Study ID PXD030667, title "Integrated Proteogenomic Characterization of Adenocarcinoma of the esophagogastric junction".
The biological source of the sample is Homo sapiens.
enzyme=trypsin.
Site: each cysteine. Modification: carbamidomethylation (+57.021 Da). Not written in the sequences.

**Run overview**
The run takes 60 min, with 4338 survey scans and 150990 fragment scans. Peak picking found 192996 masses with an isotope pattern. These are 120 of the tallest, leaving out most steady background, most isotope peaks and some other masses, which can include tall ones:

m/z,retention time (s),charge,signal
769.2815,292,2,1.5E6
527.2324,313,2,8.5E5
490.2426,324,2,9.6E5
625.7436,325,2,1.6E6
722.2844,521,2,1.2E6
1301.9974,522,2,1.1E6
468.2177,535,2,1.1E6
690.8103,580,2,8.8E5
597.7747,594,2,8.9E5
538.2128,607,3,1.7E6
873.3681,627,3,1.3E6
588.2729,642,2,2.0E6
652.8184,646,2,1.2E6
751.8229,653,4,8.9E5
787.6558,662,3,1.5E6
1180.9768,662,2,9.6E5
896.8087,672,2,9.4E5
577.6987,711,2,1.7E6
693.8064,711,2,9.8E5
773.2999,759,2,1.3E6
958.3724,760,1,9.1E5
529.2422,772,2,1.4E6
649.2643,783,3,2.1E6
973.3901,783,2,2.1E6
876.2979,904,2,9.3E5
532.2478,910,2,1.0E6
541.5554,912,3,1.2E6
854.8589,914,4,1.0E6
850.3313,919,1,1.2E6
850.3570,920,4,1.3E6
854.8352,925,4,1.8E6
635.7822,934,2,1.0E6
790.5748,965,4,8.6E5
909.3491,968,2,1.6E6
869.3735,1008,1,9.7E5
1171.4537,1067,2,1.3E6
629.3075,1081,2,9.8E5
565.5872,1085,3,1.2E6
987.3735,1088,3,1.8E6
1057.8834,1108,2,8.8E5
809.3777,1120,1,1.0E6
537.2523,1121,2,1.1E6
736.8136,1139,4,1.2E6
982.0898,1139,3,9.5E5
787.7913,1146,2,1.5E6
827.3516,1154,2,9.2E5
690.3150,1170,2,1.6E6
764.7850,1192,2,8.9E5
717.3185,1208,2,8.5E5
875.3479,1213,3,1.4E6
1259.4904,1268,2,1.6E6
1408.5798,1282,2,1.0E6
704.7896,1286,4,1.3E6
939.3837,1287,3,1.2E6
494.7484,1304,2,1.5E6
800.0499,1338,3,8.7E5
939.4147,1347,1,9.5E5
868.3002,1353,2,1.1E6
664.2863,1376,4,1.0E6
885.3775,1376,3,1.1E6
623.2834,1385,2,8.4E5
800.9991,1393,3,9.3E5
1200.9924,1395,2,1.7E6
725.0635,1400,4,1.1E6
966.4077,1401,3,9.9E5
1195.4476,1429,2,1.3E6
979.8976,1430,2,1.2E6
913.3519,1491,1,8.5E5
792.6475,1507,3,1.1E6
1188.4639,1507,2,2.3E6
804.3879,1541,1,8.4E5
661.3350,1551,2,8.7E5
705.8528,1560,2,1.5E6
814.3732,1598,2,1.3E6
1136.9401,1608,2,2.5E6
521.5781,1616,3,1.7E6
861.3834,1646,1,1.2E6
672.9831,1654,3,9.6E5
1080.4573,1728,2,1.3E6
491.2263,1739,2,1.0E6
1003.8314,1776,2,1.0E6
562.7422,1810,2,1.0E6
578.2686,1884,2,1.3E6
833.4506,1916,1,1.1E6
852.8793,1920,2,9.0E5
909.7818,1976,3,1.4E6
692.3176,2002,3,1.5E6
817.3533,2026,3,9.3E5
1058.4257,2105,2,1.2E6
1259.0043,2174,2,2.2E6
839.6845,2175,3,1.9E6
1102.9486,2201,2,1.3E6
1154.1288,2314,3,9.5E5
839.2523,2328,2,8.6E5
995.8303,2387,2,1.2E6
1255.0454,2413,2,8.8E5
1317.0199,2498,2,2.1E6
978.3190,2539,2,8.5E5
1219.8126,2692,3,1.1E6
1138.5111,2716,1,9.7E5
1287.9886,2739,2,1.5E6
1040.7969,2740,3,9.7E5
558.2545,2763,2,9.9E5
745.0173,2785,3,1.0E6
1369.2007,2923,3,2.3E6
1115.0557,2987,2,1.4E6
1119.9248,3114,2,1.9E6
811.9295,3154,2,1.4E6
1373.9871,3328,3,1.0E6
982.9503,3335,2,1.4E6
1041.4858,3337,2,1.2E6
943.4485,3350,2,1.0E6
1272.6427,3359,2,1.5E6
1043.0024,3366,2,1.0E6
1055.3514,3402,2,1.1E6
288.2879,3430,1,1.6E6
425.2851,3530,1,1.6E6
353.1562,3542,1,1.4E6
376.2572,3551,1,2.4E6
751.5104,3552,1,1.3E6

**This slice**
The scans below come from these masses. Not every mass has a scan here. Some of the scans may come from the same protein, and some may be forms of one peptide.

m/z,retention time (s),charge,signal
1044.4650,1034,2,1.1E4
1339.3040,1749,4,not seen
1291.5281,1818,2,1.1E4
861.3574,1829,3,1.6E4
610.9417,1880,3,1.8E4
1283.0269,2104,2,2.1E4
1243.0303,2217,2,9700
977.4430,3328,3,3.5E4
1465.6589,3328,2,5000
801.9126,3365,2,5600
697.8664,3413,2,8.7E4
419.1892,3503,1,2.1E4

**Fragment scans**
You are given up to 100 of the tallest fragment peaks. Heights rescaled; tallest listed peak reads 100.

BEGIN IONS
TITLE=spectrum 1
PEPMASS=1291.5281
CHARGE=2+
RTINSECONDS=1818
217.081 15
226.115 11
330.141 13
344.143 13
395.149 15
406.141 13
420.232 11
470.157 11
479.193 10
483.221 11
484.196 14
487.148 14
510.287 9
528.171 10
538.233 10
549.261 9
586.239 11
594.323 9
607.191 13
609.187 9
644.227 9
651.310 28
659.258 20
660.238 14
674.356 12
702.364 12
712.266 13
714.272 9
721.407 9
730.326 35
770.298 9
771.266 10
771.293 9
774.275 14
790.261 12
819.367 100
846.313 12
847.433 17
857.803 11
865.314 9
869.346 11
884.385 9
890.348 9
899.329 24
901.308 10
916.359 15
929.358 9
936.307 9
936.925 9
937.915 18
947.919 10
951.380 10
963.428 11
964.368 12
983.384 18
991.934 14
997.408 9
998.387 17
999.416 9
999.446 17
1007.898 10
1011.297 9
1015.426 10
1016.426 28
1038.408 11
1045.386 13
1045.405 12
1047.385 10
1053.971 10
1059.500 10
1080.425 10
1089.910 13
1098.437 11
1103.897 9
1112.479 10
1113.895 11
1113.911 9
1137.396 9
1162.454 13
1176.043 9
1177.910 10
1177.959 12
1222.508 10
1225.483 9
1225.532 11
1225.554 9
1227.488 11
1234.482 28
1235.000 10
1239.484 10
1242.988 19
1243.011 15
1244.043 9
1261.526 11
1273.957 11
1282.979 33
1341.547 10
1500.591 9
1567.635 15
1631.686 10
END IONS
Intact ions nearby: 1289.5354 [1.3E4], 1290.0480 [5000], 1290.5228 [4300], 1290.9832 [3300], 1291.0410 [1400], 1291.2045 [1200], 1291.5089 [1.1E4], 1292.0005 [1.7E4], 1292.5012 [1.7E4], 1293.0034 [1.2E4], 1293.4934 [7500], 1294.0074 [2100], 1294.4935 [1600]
Fragment ions:
* 538.233 = y4
* 819.367 = y7 +PPS
* 1567.635 = y15
* 1227.488 = y23++
* 660.238 = b6
* 916.359 = b8 +QQ
* 1015.426 = b9 +V
* 1112.479 = b10 +P
* 721.407 = y7-H3PO4
* 651.310 = y13-H3PO4++
* 770.298 = b7-H2O
* 771.266 = b7-NH3
* 899.329 = b8-NH3
* 997.408 = b9-H2O
* 998.387 = b9-NH3
* 1222.508 = b12-H2O
* 226.115 = PAG internal
First choice: QENCGAQQVPAGPGTST(ph)PPSS(ph)PVR, 0.50; or QENCGAQQVPAGPGTS(ph)TPPSS(ph)PVR, 0.20; or QENCGAQQVPAGPGT(ph)STPPSS(ph)PVR, 0.15
Too few site-determining ions to place the modification firmly.

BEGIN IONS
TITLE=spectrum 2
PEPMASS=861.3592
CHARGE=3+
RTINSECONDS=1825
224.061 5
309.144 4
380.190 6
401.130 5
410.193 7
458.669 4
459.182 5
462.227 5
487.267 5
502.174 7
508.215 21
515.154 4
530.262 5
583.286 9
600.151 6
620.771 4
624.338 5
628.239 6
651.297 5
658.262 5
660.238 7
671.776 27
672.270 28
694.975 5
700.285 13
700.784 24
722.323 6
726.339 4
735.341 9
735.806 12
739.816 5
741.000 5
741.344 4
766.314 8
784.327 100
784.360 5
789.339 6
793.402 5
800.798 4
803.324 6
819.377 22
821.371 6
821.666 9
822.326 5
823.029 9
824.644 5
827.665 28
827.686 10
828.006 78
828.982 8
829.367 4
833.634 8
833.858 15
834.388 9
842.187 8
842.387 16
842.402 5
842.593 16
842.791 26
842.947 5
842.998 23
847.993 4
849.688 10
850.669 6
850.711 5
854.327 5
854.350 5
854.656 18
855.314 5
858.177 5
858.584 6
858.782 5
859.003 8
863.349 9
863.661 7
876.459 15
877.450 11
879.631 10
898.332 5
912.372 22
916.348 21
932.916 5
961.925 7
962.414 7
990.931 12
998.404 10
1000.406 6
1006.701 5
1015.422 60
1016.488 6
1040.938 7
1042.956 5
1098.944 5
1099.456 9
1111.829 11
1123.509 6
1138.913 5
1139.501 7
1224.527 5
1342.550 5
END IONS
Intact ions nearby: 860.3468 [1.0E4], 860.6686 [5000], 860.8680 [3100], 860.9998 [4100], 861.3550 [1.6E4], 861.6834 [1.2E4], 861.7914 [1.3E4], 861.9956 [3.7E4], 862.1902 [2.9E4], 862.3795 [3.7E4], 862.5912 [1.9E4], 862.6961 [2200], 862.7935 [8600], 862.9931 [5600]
Fragment ions:
* 722.323 = y6
* 819.377 = y7 +P
* 410.193 = y7++
* 1000.406 = y8 +T(ph)
* 1342.550 = y12
* 671.776 = y12++
* 700.285 = y13++ +G
* 735.806 = y14++ +A
* 784.327 = y15++ +P
* 833.858 = y16++ +V
* 961.925 = y18++ +QQ
* 660.238 = b6
* 916.348 = b8 +QQ
* 1015.422 = b9 +V
* 624.338 = y6-H3PO4
* 651.297 = y13-H3PO4++
* 735.341 = y15-H3PO4++
* 515.154 = b4-NH3
* 898.332 = b8-H2O
* 998.404 = b9-NH3
* 380.190 = PAGPG internal
First choice: QENCGAQQVPAGPGTST(ph)PPSS(ph)PVR, 0.50; or QENCGAQQVPAGPGTS(ph)TPPSS(ph)PVR, 0.20; or QENCGAQQVPAGPGTST(ph)PPS(ph)SPVR, 0.10; or QENCGAQQVPAGPGT(ph)STPPSS(ph)PVR, 0.05
Too few site-determining ions to place the modification firmly.

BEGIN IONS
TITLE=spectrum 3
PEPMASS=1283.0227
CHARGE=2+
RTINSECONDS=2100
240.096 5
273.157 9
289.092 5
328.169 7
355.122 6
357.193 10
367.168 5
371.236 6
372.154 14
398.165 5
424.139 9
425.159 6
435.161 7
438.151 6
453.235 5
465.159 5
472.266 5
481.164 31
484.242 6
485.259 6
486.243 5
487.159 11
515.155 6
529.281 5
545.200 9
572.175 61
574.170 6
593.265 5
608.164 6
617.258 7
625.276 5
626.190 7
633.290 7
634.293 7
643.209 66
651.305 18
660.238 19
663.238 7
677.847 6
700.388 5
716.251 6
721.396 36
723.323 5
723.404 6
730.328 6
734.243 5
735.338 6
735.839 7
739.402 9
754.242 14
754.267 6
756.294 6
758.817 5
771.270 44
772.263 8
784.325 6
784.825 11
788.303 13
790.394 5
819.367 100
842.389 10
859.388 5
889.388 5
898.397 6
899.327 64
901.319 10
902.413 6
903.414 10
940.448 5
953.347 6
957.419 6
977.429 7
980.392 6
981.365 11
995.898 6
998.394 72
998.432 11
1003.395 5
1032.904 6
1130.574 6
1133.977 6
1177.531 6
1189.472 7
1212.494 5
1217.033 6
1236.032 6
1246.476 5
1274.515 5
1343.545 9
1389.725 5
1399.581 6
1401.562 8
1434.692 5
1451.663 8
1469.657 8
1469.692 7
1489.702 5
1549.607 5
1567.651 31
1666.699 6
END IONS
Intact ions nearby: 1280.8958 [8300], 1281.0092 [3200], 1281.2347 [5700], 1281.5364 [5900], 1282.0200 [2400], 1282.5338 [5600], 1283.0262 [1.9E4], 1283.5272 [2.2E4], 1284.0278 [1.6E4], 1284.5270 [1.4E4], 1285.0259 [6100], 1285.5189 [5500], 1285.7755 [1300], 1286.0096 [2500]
Fragment ions:
* 371.236 = y3 +PVR
* 625.276 = y5 +SS(ph)
* 819.367 = y7 +PP
* 1399.581 = y13
* 1567.651 = y15 +PA
* 784.325 = y15++
* 1666.699 = y16 +V
* 355.122 = b3 +(pyro)-QEN
* 515.155 = b4 +C
* 572.175 = b5 +G
* 643.209 = b6 +A
* 771.270 = b7 +Q
* 899.327 = b8 +Q
* 998.394 = b9 +V
* 721.396 = y7-H3PO4
* 902.413 = y8-H3PO4
* 651.305 = y13-H3PO4++
* 1469.692 = y15-H3PO4
* 735.338 = y15-H3PO4++
* 889.388 = y17-NH3++
* 626.190 = b6-NH3
* 754.242 = b7-NH3
* 980.392 = b9-H2O
* 981.365 = b9-NH3
* 487.159 = a4
* 1274.515 = p-NH3++
* 289.092 = CGA internal
* 735.839 = y15-H3PO4++ 13C
* 784.825 = y15++ 13C
First choice: (pyro)-QENCGAQQVPAGPGTST(ph)PPSS(ph)PVR, 0.70; or (pyro)-QENCGAQQVPAGPGTST(ph)PPS(ph)SPVR, 0.15; or (pyro)-QENCGAQQVPAGPGTS(ph)TPPSS(ph)PVR, 0.05; or (pyro)-QENCGAQQVPAGPGT(ph)STPPSS(ph)PVR, 0.05
Too few site-determining ions to place the modification firmly.

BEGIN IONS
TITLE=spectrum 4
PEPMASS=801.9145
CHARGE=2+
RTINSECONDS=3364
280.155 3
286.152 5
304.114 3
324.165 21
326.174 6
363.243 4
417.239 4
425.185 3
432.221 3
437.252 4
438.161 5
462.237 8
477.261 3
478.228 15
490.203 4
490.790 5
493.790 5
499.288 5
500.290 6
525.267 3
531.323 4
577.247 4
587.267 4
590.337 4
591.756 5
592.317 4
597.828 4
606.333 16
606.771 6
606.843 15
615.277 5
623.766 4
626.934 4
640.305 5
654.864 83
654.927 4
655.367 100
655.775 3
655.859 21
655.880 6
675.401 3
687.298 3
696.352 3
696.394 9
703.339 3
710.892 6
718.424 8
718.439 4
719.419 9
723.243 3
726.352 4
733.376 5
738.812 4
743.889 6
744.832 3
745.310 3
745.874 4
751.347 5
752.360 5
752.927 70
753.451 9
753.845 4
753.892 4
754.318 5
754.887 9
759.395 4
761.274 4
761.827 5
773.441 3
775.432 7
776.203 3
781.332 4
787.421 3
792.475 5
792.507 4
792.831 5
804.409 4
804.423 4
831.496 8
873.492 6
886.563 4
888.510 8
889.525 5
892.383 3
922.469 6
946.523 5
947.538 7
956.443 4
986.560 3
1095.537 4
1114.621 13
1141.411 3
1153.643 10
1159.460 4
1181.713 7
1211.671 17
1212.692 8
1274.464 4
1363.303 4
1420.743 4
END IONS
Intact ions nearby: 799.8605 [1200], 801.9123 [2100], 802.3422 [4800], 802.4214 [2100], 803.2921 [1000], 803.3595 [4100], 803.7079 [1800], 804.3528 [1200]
Fragment ions:
* 324.165 = y3 +PAH
* 437.252 = y4 +L
* 718.424 = y7 +PLA
* 831.496 = y8 +L
* 946.523 = y9 +D
* 1114.621 = y11 +PA
* 1211.671 = y12 +P
* 606.333 = y12++
* 654.864 = y13++ +P
* 1095.537 = b10
* 500.290 = y10-H2O++
* 696.394 = y14-H3PO4++
* 754.318 = b7-H2O
* 787.421 = b8-H3PO4
* 1181.713 = b12-H3PO4
* 752.927 = p-H3PO4++
* 478.228 = PPPAD internal
* 655.367 = y13++ 13C
First choice: LT(ph)PPPADLPLALPAH, 0.99

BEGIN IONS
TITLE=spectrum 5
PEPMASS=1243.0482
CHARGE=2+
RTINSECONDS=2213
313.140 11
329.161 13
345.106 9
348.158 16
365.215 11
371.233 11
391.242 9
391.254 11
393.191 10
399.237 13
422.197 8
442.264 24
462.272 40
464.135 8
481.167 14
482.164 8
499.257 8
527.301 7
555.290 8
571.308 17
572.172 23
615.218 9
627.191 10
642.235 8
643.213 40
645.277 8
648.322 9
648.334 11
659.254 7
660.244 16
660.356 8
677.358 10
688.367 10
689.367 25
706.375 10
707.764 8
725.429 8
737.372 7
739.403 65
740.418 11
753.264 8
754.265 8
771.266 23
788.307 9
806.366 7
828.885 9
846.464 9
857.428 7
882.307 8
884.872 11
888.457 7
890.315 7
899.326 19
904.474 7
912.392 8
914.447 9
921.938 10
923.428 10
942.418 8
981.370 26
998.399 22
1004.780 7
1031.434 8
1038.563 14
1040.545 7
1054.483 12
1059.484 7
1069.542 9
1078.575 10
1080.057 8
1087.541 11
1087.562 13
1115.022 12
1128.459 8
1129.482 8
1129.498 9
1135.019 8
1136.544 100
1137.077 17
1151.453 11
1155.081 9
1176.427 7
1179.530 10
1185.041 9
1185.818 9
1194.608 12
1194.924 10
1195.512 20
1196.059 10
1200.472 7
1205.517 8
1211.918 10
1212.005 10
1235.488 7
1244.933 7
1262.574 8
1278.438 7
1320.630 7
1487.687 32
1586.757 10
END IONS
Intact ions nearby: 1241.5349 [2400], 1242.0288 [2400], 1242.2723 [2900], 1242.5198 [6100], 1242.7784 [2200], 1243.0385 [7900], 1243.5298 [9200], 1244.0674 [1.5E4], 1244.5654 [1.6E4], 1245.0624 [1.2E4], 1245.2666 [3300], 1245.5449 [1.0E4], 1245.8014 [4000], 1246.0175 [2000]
Fragment ions:
* 371.233 = y3 +PVR
* 739.403 = y7
* 1262.574 = y12
* 1487.687 = y15 +PAG
* 1586.757 = y16 +V
* 921.938 = y18++ +QQ
* 572.172 = b5
* 643.213 = b6 +A
* 771.266 = b7 +Q
* 899.326 = b8 +Q
* 998.399 = b9 +V
* 527.301 = y5-H2O
* 753.264 = b7-H2O
* 882.307 = b8-NH3
* 981.370 = b9-NH3
* 1205.517 = b12-H2O
* 615.218 = a6
First choice: (pyro)-QENCGAQQVPAGPGTST(ph)PPSSPVR, 0.45; or (pyro)-QENCGAQQVPAGPGTS(ph)TPPSSPVR, 0.30; or (pyro)-QENCGAQQVPAGPGT(ph)STPPSSPVR, 0.15
Too few site-determining ions to place the modification firmly.

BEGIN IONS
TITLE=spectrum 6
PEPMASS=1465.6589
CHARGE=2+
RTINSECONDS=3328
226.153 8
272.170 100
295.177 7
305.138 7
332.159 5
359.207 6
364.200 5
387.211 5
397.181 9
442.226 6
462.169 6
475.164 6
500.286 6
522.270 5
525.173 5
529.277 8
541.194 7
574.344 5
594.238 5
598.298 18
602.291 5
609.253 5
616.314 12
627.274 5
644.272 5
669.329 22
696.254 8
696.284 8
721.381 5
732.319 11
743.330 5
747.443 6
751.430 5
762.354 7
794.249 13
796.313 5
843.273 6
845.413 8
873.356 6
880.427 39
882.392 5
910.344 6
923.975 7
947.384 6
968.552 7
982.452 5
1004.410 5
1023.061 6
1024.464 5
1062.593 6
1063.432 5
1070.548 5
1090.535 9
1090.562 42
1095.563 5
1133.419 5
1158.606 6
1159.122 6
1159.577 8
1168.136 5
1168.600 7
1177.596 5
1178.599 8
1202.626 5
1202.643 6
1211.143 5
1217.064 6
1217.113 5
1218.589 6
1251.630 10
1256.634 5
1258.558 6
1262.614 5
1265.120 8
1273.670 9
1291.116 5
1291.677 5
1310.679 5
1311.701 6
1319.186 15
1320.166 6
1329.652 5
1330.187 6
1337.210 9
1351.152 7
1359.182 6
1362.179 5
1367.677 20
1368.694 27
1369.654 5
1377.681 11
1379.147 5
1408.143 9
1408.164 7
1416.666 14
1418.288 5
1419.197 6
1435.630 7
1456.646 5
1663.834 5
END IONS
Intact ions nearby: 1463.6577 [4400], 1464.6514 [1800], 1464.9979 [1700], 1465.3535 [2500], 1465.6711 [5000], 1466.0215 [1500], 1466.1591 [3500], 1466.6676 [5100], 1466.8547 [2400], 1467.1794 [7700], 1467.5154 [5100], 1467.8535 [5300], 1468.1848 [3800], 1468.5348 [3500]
Fragment ions:
* 272.170 = y2 +PR
* 669.329 = y7
* 880.427 = y10 +PGG
* 1090.562 = y12 +PL
* 1265.120 = y24++
* 794.249 = b6
* 1133.419 = b9 +PLE
* 1159.577 = y13-H3PO4
* 529.277 = b5-H3PO4
* 609.253 = b5-H2O
* 696.284 = b6-H3PO4
* 1416.666 = p-H3PO4++
* 1456.646 = p-H2O++
* 332.159 = FSP internal
First choice: S(ph)FSPKS(ph)PLELGEKLS(ph)PLPGGPGAGDPR, 0.60; or SFS(ph)PKS(ph)PLELGEKLS(ph)PLPGGPGAGDPR, 0.15; or S(ph)FS(ph)PKSPLELGEKLS(ph)PLPGGPGAGDPR, 0.10
Too few site-determining ions to place the modification firmly.

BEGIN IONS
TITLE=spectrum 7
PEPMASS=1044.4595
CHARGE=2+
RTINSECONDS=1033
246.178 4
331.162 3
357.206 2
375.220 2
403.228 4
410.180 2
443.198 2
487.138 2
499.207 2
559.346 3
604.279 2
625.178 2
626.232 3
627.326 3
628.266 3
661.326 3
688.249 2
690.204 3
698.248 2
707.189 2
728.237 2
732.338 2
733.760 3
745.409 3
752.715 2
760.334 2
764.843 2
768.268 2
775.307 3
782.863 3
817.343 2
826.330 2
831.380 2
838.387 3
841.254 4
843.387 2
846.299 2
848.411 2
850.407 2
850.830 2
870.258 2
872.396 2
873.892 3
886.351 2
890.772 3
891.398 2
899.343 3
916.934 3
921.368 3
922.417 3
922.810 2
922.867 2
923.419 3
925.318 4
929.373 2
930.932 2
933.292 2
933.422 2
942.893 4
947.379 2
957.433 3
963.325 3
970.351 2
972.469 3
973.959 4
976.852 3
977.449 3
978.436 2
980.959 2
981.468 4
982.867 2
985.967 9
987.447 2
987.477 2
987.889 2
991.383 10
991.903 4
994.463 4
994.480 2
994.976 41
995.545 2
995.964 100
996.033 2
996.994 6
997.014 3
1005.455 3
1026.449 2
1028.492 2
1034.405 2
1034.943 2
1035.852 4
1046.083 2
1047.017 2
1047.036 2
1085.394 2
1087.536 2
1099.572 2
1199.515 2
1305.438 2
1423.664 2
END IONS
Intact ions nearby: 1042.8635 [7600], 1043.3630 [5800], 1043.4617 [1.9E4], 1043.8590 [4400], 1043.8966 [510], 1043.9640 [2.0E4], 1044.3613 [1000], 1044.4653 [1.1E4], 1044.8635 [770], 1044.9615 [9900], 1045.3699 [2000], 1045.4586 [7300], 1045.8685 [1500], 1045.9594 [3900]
Fragment ions: no assignments
First choice: unassigned

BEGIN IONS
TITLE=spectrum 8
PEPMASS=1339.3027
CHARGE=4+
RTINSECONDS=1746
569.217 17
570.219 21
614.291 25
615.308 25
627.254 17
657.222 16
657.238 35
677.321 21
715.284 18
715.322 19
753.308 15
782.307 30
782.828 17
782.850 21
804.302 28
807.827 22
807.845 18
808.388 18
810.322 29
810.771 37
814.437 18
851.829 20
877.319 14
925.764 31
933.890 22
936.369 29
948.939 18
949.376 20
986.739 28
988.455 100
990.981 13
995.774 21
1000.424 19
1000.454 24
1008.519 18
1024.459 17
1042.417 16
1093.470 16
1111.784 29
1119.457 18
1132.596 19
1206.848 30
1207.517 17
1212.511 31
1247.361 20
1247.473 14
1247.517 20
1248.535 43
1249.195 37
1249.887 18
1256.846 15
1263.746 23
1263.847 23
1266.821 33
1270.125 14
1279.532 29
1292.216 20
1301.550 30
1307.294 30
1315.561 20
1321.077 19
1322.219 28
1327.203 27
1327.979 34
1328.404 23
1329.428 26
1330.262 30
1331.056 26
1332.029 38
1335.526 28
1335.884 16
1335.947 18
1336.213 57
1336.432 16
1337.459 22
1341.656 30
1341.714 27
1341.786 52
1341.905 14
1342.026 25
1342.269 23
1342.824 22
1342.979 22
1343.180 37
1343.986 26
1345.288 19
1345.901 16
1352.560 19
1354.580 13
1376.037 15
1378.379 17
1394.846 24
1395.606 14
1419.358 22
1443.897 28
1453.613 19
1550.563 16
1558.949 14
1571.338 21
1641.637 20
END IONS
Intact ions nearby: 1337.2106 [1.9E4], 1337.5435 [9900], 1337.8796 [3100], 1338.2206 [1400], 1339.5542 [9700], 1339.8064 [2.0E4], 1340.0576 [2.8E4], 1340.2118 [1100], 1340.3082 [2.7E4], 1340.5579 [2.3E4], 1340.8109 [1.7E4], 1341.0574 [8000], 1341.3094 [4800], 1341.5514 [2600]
Fragment ions: no assignments
First choice: no confident match

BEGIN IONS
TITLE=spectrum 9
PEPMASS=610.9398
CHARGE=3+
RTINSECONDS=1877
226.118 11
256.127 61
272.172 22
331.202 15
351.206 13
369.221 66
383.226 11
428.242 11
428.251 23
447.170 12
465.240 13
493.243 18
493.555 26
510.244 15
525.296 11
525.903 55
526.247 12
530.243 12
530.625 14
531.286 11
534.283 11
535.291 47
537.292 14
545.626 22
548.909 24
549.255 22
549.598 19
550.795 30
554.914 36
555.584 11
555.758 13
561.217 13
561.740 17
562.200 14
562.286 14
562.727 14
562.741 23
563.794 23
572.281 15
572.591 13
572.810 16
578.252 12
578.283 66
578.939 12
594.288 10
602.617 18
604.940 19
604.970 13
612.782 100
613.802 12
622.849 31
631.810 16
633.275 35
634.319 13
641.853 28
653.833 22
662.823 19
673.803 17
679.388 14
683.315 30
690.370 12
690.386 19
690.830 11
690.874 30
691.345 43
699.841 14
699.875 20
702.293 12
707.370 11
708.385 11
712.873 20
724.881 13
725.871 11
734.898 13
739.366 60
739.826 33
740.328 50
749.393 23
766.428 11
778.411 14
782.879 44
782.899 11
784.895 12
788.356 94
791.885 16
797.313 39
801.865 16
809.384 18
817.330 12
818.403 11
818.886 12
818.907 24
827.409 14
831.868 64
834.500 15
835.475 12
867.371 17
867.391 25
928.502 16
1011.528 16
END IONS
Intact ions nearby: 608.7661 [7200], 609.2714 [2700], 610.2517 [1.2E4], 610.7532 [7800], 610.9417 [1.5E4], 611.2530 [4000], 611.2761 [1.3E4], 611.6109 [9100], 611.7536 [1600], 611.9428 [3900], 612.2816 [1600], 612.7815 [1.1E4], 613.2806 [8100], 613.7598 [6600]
Fragment ions:
* 613.802 = y12++
* 739.826 = y14++ +T(ph)A
* 788.356 = y15++ +P
* 525.903 = y15+++
* 831.868 = y16++ +S
* 554.914 = y16+++
* 256.127 = b3 +APS
* 690.830 = y14-H3PO4++
* 739.366 = y15-H3PO4++
* 782.879 = y16-H3PO4++
* 578.283 = p-H3PO4+++
* 604.940 = p-H2O+++
* 740.328 = y14++ 13C
First choice: APSPT(ph)AEQPPGGGDSARR, 0.30; or APSPTAEQPPGGGDS(ph)ARR, 0.25
Too few site-determining ions to place the modification firmly.

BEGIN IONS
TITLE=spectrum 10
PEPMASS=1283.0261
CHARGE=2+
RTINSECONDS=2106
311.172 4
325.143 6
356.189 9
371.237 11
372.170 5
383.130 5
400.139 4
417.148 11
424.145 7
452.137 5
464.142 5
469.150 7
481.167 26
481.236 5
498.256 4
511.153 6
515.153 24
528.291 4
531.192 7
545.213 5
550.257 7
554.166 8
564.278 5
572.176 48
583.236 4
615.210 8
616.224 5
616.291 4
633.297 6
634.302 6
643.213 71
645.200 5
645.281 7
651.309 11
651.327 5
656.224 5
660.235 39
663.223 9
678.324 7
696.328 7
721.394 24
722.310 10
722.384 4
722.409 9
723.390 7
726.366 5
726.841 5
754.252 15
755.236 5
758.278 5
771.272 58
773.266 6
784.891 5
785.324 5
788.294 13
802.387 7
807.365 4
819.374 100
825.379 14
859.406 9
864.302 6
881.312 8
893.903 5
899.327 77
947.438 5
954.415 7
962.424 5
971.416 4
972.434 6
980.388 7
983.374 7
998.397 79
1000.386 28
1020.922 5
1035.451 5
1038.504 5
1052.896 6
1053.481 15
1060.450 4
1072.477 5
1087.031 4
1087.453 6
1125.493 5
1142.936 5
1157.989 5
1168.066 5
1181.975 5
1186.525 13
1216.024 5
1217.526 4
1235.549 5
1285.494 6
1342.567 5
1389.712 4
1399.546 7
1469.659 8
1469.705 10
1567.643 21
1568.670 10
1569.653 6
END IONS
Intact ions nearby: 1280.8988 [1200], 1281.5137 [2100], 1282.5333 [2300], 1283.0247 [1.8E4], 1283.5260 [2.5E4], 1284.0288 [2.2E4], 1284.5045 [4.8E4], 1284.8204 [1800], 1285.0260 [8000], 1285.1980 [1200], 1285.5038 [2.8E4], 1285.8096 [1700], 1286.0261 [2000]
Fragment ions:
* 371.237 = y3 +PVR
* 819.374 = y7
* 1000.386 = y8 +T(ph)
* 1399.546 = y13
* 1567.643 = y15 +PA
* 515.153 = b4
* 572.176 = b5 +G
* 643.213 = b6 +A
* 771.272 = b7 +Q
* 899.327 = b8 +Q
* 998.397 = b9 +V
* 721.394 = y7-H3PO4
* 1469.659 = y15-H3PO4
* 554.166 = b5-H2O
* 754.252 = b7-NH3
* 881.312 = b8-H2O
* 980.388 = b9-H2O
* 356.189 = QQV internal
* 481.236 = PAGPGT internal
First choice: (pyro)-QENCGAQQVPAGPGTST(ph)PPSS(ph)PVR, 0.80; or (pyro)-QENCGAQQVPAGPGTST(ph)PPS(ph)SPVR, 0.10
Too few site-determining ions to place the modification firmly.

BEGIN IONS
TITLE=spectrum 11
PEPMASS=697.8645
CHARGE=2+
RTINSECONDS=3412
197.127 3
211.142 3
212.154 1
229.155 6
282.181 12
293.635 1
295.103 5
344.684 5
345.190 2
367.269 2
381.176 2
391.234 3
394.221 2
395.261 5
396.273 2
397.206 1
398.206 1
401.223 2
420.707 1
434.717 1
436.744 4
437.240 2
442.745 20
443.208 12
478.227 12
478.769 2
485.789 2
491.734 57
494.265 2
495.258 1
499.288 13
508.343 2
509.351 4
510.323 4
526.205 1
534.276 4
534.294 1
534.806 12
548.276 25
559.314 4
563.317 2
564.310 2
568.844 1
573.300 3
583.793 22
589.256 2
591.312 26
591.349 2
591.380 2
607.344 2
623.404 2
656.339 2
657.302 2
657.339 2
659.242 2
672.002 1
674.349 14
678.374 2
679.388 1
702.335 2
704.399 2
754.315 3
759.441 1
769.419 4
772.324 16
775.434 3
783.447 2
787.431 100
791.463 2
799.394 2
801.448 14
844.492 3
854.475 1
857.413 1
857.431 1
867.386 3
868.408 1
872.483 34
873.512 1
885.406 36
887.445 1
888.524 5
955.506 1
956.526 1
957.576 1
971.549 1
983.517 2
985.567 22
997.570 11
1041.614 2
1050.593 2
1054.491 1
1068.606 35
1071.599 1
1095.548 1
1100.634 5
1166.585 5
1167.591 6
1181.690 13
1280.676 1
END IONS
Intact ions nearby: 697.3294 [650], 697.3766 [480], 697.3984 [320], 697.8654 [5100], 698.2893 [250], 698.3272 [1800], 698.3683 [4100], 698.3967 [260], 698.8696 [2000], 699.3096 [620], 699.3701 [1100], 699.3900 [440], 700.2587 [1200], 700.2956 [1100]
Against scan 4, the neutral mass is about 208.10 Da lighter. Shared peaks include scan 4's b10. Moved by the same mass: that scan's y4 to 229.155 (y2 here), y7 to 510.323 (y5 here), y8 to 623.404 (y6 here).
Fragment ions:
* 229.155 = y2 +LP
* 510.323 = y5 +PLA
* 623.404 = y6 +L
* 1100.634 = y11
* 295.103 = b2 +LT(ph)
* 657.302 = b6
* 772.324 = b7 +D
* 885.406 = b8 +L
* 1095.548 = b10 +PL
* 1166.585 = b11 +A
* 211.142 = y2-H2O
* 282.181 = y3-H2O
* 395.261 = y4-H2O
* 791.463 = y8-H2O
* 888.524 = y9-H2O
* 985.567 = y10-H2O
* 197.127 = b2-H3PO4
* 391.234 = b4-H3PO4
* 559.314 = b6-H3PO4
* 674.349 = b7-H3PO4
* 754.315 = b7-H2O
* 787.431 = b8-H3PO4
* 867.386 = b8-H2O
* 997.570 = b10-H3PO4
* 1068.606 = b11-H3PO4
* 1181.690 = b12-H3PO4
* 857.413 = a8
* 381.176 = PPAD internal
* 397.206 = PADL internal
* 478.227 = PPPAD internal
* 591.312 = PPPADL internal
* 607.344 = PADLPL internal
* 1167.591 = b11 13C
First choice: LT(ph)PPPADLPLALP, 0.98

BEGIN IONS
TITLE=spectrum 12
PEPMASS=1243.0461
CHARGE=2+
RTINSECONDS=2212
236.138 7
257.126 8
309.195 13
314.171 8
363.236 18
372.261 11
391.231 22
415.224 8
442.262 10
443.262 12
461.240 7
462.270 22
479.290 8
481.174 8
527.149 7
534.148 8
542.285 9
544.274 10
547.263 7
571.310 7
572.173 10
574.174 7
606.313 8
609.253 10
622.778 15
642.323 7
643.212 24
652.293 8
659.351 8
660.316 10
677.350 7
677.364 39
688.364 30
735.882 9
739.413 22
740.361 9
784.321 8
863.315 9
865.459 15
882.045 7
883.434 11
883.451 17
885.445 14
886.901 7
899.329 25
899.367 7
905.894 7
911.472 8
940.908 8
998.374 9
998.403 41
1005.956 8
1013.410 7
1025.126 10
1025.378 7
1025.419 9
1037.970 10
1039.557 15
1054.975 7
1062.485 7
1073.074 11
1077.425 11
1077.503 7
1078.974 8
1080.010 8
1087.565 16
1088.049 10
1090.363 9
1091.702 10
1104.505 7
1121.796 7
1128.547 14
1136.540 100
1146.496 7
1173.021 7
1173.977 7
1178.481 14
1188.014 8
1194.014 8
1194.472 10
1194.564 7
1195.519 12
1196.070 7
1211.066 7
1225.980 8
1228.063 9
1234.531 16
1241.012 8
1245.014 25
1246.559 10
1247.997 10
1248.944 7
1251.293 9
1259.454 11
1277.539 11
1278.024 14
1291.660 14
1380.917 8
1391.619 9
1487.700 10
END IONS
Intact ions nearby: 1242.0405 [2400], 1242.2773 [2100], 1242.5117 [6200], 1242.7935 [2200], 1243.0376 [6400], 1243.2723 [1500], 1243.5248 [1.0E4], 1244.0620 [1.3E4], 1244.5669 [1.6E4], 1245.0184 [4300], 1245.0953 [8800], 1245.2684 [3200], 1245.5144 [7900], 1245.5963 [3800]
Fragment ions:
* 739.413 = y7
* 660.316 = y13++
* 1487.700 = y15 +PA
* 572.173 = b5
* 643.212 = b6 +A
* 899.329 = b8 +QQ
* 998.403 = b9 +V
* 622.778 = y12-H2O++
* 1077.425 = b10-H2O
* 1234.531 = p-NH3++
First choice: (pyro)-QENCGAQQVPAGPGTST(ph)PPSSPVR, 0.55; or (pyro)-QENCGAQQVPAGPGTS(ph)TPPSSPVR, 0.25; or (pyro)-QENCGAQQVPAGPGT(ph)STPPSSPVR, 0.10
Too few site-determining ions to place the modification firmly.

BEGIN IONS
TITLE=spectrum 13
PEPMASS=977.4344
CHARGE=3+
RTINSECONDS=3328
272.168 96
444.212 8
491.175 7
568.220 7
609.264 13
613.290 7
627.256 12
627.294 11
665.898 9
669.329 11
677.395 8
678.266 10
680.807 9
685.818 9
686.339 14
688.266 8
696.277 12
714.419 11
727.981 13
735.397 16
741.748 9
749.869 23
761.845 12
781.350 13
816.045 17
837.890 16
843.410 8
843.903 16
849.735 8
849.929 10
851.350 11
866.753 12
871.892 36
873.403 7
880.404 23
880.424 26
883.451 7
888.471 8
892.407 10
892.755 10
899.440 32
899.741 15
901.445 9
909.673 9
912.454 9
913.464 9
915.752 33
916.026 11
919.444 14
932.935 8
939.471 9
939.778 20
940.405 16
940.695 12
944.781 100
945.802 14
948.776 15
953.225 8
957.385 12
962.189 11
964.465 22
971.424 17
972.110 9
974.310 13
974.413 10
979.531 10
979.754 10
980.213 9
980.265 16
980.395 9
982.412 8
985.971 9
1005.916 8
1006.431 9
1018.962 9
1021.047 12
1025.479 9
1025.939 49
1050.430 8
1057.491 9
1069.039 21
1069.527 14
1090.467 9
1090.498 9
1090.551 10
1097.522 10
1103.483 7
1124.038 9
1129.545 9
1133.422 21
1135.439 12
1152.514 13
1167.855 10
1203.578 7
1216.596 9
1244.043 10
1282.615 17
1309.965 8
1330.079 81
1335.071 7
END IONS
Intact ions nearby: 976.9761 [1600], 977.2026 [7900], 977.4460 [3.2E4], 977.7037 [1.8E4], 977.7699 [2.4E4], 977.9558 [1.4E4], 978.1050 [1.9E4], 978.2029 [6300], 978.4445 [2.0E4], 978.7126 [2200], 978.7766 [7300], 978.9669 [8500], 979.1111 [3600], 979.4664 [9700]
Fragment ions:
* 272.168 = y2 +PR
* 444.212 = y4 +GD
* 669.329 = y7 +PGA
* 880.424 = y10 +PGG
* 1090.551 = y12 +PL
* 685.818 = y14++ +LS(ph)
* 749.869 = y15++ +K
* 899.440 = y18++ +LGE
* 1069.039 = y21++ +PLE
* 1152.514 = y22++ +S(ph)
* 1216.596 = y23++ +K
* 627.256 = b5
* 1133.422 = b9
* 1025.939 = b17++
* 1244.043 = b23++
* 1330.079 = b25++ +GD
* 696.277 = b6-H3PO4
* 871.892 = b15-H3PO4++
* 1025.479 = b18-H3PO4++
* 944.781 = p-H3PO4+++
* 971.424 = p-H2O+++
First choice: SFS(ph)PKS(ph)PLELGEKLS(ph)PLPGGPGAGDPR, 0.60; or S(ph)FSPKS(ph)PLELGEKLS(ph)PLPGGPGAGDPR, 0.20; or S(ph)FS(ph)PKSPLELGEKLS(ph)PLPGGPGAGDPR, 0.10
Too few site-determining ions to place the modification firmly.

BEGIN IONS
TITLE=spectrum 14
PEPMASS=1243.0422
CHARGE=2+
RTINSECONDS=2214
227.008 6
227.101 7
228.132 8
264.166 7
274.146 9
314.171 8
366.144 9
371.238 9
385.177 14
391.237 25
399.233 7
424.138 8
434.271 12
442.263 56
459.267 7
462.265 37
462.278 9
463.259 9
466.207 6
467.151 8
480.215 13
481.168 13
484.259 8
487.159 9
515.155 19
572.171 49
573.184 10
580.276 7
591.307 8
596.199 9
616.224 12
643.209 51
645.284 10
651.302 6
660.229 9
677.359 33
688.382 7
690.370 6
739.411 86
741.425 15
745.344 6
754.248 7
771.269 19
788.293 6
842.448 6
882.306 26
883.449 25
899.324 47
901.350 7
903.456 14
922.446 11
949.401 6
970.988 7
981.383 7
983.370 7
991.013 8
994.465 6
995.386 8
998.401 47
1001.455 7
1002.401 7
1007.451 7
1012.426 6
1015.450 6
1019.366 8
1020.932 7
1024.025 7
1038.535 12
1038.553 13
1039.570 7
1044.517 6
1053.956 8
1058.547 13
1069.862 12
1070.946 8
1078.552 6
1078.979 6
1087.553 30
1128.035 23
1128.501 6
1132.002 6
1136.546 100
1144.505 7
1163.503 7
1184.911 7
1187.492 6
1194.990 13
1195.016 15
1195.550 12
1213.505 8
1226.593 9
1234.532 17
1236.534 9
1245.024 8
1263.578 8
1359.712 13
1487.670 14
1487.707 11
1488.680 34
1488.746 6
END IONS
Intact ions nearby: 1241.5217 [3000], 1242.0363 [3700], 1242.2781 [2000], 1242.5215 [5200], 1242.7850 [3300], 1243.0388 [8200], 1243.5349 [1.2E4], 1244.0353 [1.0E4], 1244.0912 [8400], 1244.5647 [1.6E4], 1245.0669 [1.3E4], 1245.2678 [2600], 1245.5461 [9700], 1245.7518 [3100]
Fragment ions:
* 371.238 = y3 +PVR
* 739.411 = y7
* 1007.451 = y9 +ST(ph)
* 1487.707 = y15
* 515.155 = b4
* 572.171 = b5 +G
* 643.209 = b6 +A
* 771.269 = b7 +Q
* 899.324 = b8 +Q
* 998.401 = b9 +V
* 651.302 = y13-H2O++
* 754.248 = b7-NH3
* 882.306 = b8-NH3
* 981.383 = b9-NH3
* 487.159 = a4
* 1234.532 = p-NH3++
* 467.151 = TST(ph)P internal
First choice: (pyro)-QENCGAQQVPAGPGTST(ph)PPSSPVR, 0.50; or (pyro)-QENCGAQQVPAGPGTS(ph)TPPSSPVR, 0.35
Too few site-determining ions to place the modification firmly.

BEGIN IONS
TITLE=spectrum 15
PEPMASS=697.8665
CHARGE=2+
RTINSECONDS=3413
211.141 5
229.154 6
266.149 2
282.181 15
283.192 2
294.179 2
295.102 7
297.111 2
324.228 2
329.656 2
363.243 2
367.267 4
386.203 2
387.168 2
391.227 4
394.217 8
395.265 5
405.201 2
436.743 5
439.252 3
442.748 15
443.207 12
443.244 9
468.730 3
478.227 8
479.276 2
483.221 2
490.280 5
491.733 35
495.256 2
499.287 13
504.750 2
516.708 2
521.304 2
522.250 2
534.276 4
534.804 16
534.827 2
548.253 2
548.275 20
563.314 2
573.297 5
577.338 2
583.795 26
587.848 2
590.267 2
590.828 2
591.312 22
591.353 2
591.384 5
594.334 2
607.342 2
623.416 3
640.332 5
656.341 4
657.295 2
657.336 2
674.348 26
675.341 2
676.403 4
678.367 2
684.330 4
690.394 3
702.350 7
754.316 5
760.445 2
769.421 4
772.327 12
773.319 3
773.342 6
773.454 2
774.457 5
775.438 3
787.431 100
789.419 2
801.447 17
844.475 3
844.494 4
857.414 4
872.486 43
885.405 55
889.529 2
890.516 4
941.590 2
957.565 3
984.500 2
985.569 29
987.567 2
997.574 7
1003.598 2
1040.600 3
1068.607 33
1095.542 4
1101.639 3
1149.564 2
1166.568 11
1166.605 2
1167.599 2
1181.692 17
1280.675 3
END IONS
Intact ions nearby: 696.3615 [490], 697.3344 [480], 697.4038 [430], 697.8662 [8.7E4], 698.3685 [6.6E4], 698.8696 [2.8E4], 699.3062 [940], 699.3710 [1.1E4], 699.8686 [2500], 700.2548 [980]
Same precursor as scan 11 and at about the same time. The peaks in common include that scan's b2, b6, b7, b8, b10, b11, y2 and y6.
Fragment ions:
* 229.154 = y2 +LP
* 623.416 = y6
* 1003.598 = y10
* 295.102 = b2 +LT(ph)
* 657.295 = b6
* 772.327 = b7 +D
* 885.405 = b8 +L
* 1095.542 = b10 +PL
* 1166.568 = b11 +A
* 211.141 = y2-H2O
* 282.181 = y3-H2O
* 395.265 = y4-H2O
* 985.569 = y10-H2O
* 294.179 = b3-H3PO4
* 391.227 = b4-H3PO4
* 674.348 = b7-H3PO4
* 754.316 = b7-H2O
* 787.431 = b8-H3PO4
* 997.574 = b10-H3PO4
* 1068.607 = b11-H3PO4
* 1181.692 = b12-H3PO4
* 857.414 = a8
* 266.149 = PPA internal
* 324.228 = LPL internal
* 439.252 = DLPL internal
* 478.227 = PPPAD internal
* 591.312 = PPPADL internal
* 607.342 = PADLPL internal
First choice: LT(ph)PPPADLPLALP, 0.99

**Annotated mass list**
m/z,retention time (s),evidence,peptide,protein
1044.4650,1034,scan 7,unassigned,-
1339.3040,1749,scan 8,unassigned,-
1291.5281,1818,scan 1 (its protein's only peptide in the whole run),QENCGAQQVPAGPGTST(ph)PPSS(ph)PVR (site uncertain),DUS3L (rests on one peptide)
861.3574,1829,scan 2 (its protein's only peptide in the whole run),QENCGAQQVPAGPGTST(ph)PPSS(ph)PVR (site uncertain),DUS3L (rests on one peptide)
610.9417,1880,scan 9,APSPT(ph)AEQPPGGGDSARR (only a guess),"NAB2, if the peptide is right"
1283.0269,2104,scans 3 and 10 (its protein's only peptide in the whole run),(pyro)-QENCGAQQVPAGPGTST(ph)PPSS(ph)PVR (site uncertain),DUS3L (rests on one peptide)
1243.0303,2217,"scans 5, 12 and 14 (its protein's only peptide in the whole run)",(pyro)-QENCGAQQVPAGPGTST(ph)PPSSPVR (site uncertain),DUS3L (rests on one peptide)
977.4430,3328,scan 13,SFS(ph)PKS(ph)PLELGEKLS(ph)PLPGGPGAGDPR (site uncertain),NAB2
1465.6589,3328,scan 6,S(ph)FSPKS(ph)PLELGEKLS(ph)PLPGGPGAGDPR (site uncertain),NAB2
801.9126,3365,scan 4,LT(ph)PPPADLPLALPAH,NAB2
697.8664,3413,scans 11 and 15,LT(ph)PPPADLPLALP,NAB2
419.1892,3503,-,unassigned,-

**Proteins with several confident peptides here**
- Scans 4, 6, 11, 13 and 15: 3 peptides of NGFI-A-binding protein 2 (NAB2, Q15742). These scans cover residues 157-183 and 433-447 of its 525 residues. Scan 9 may belong here too.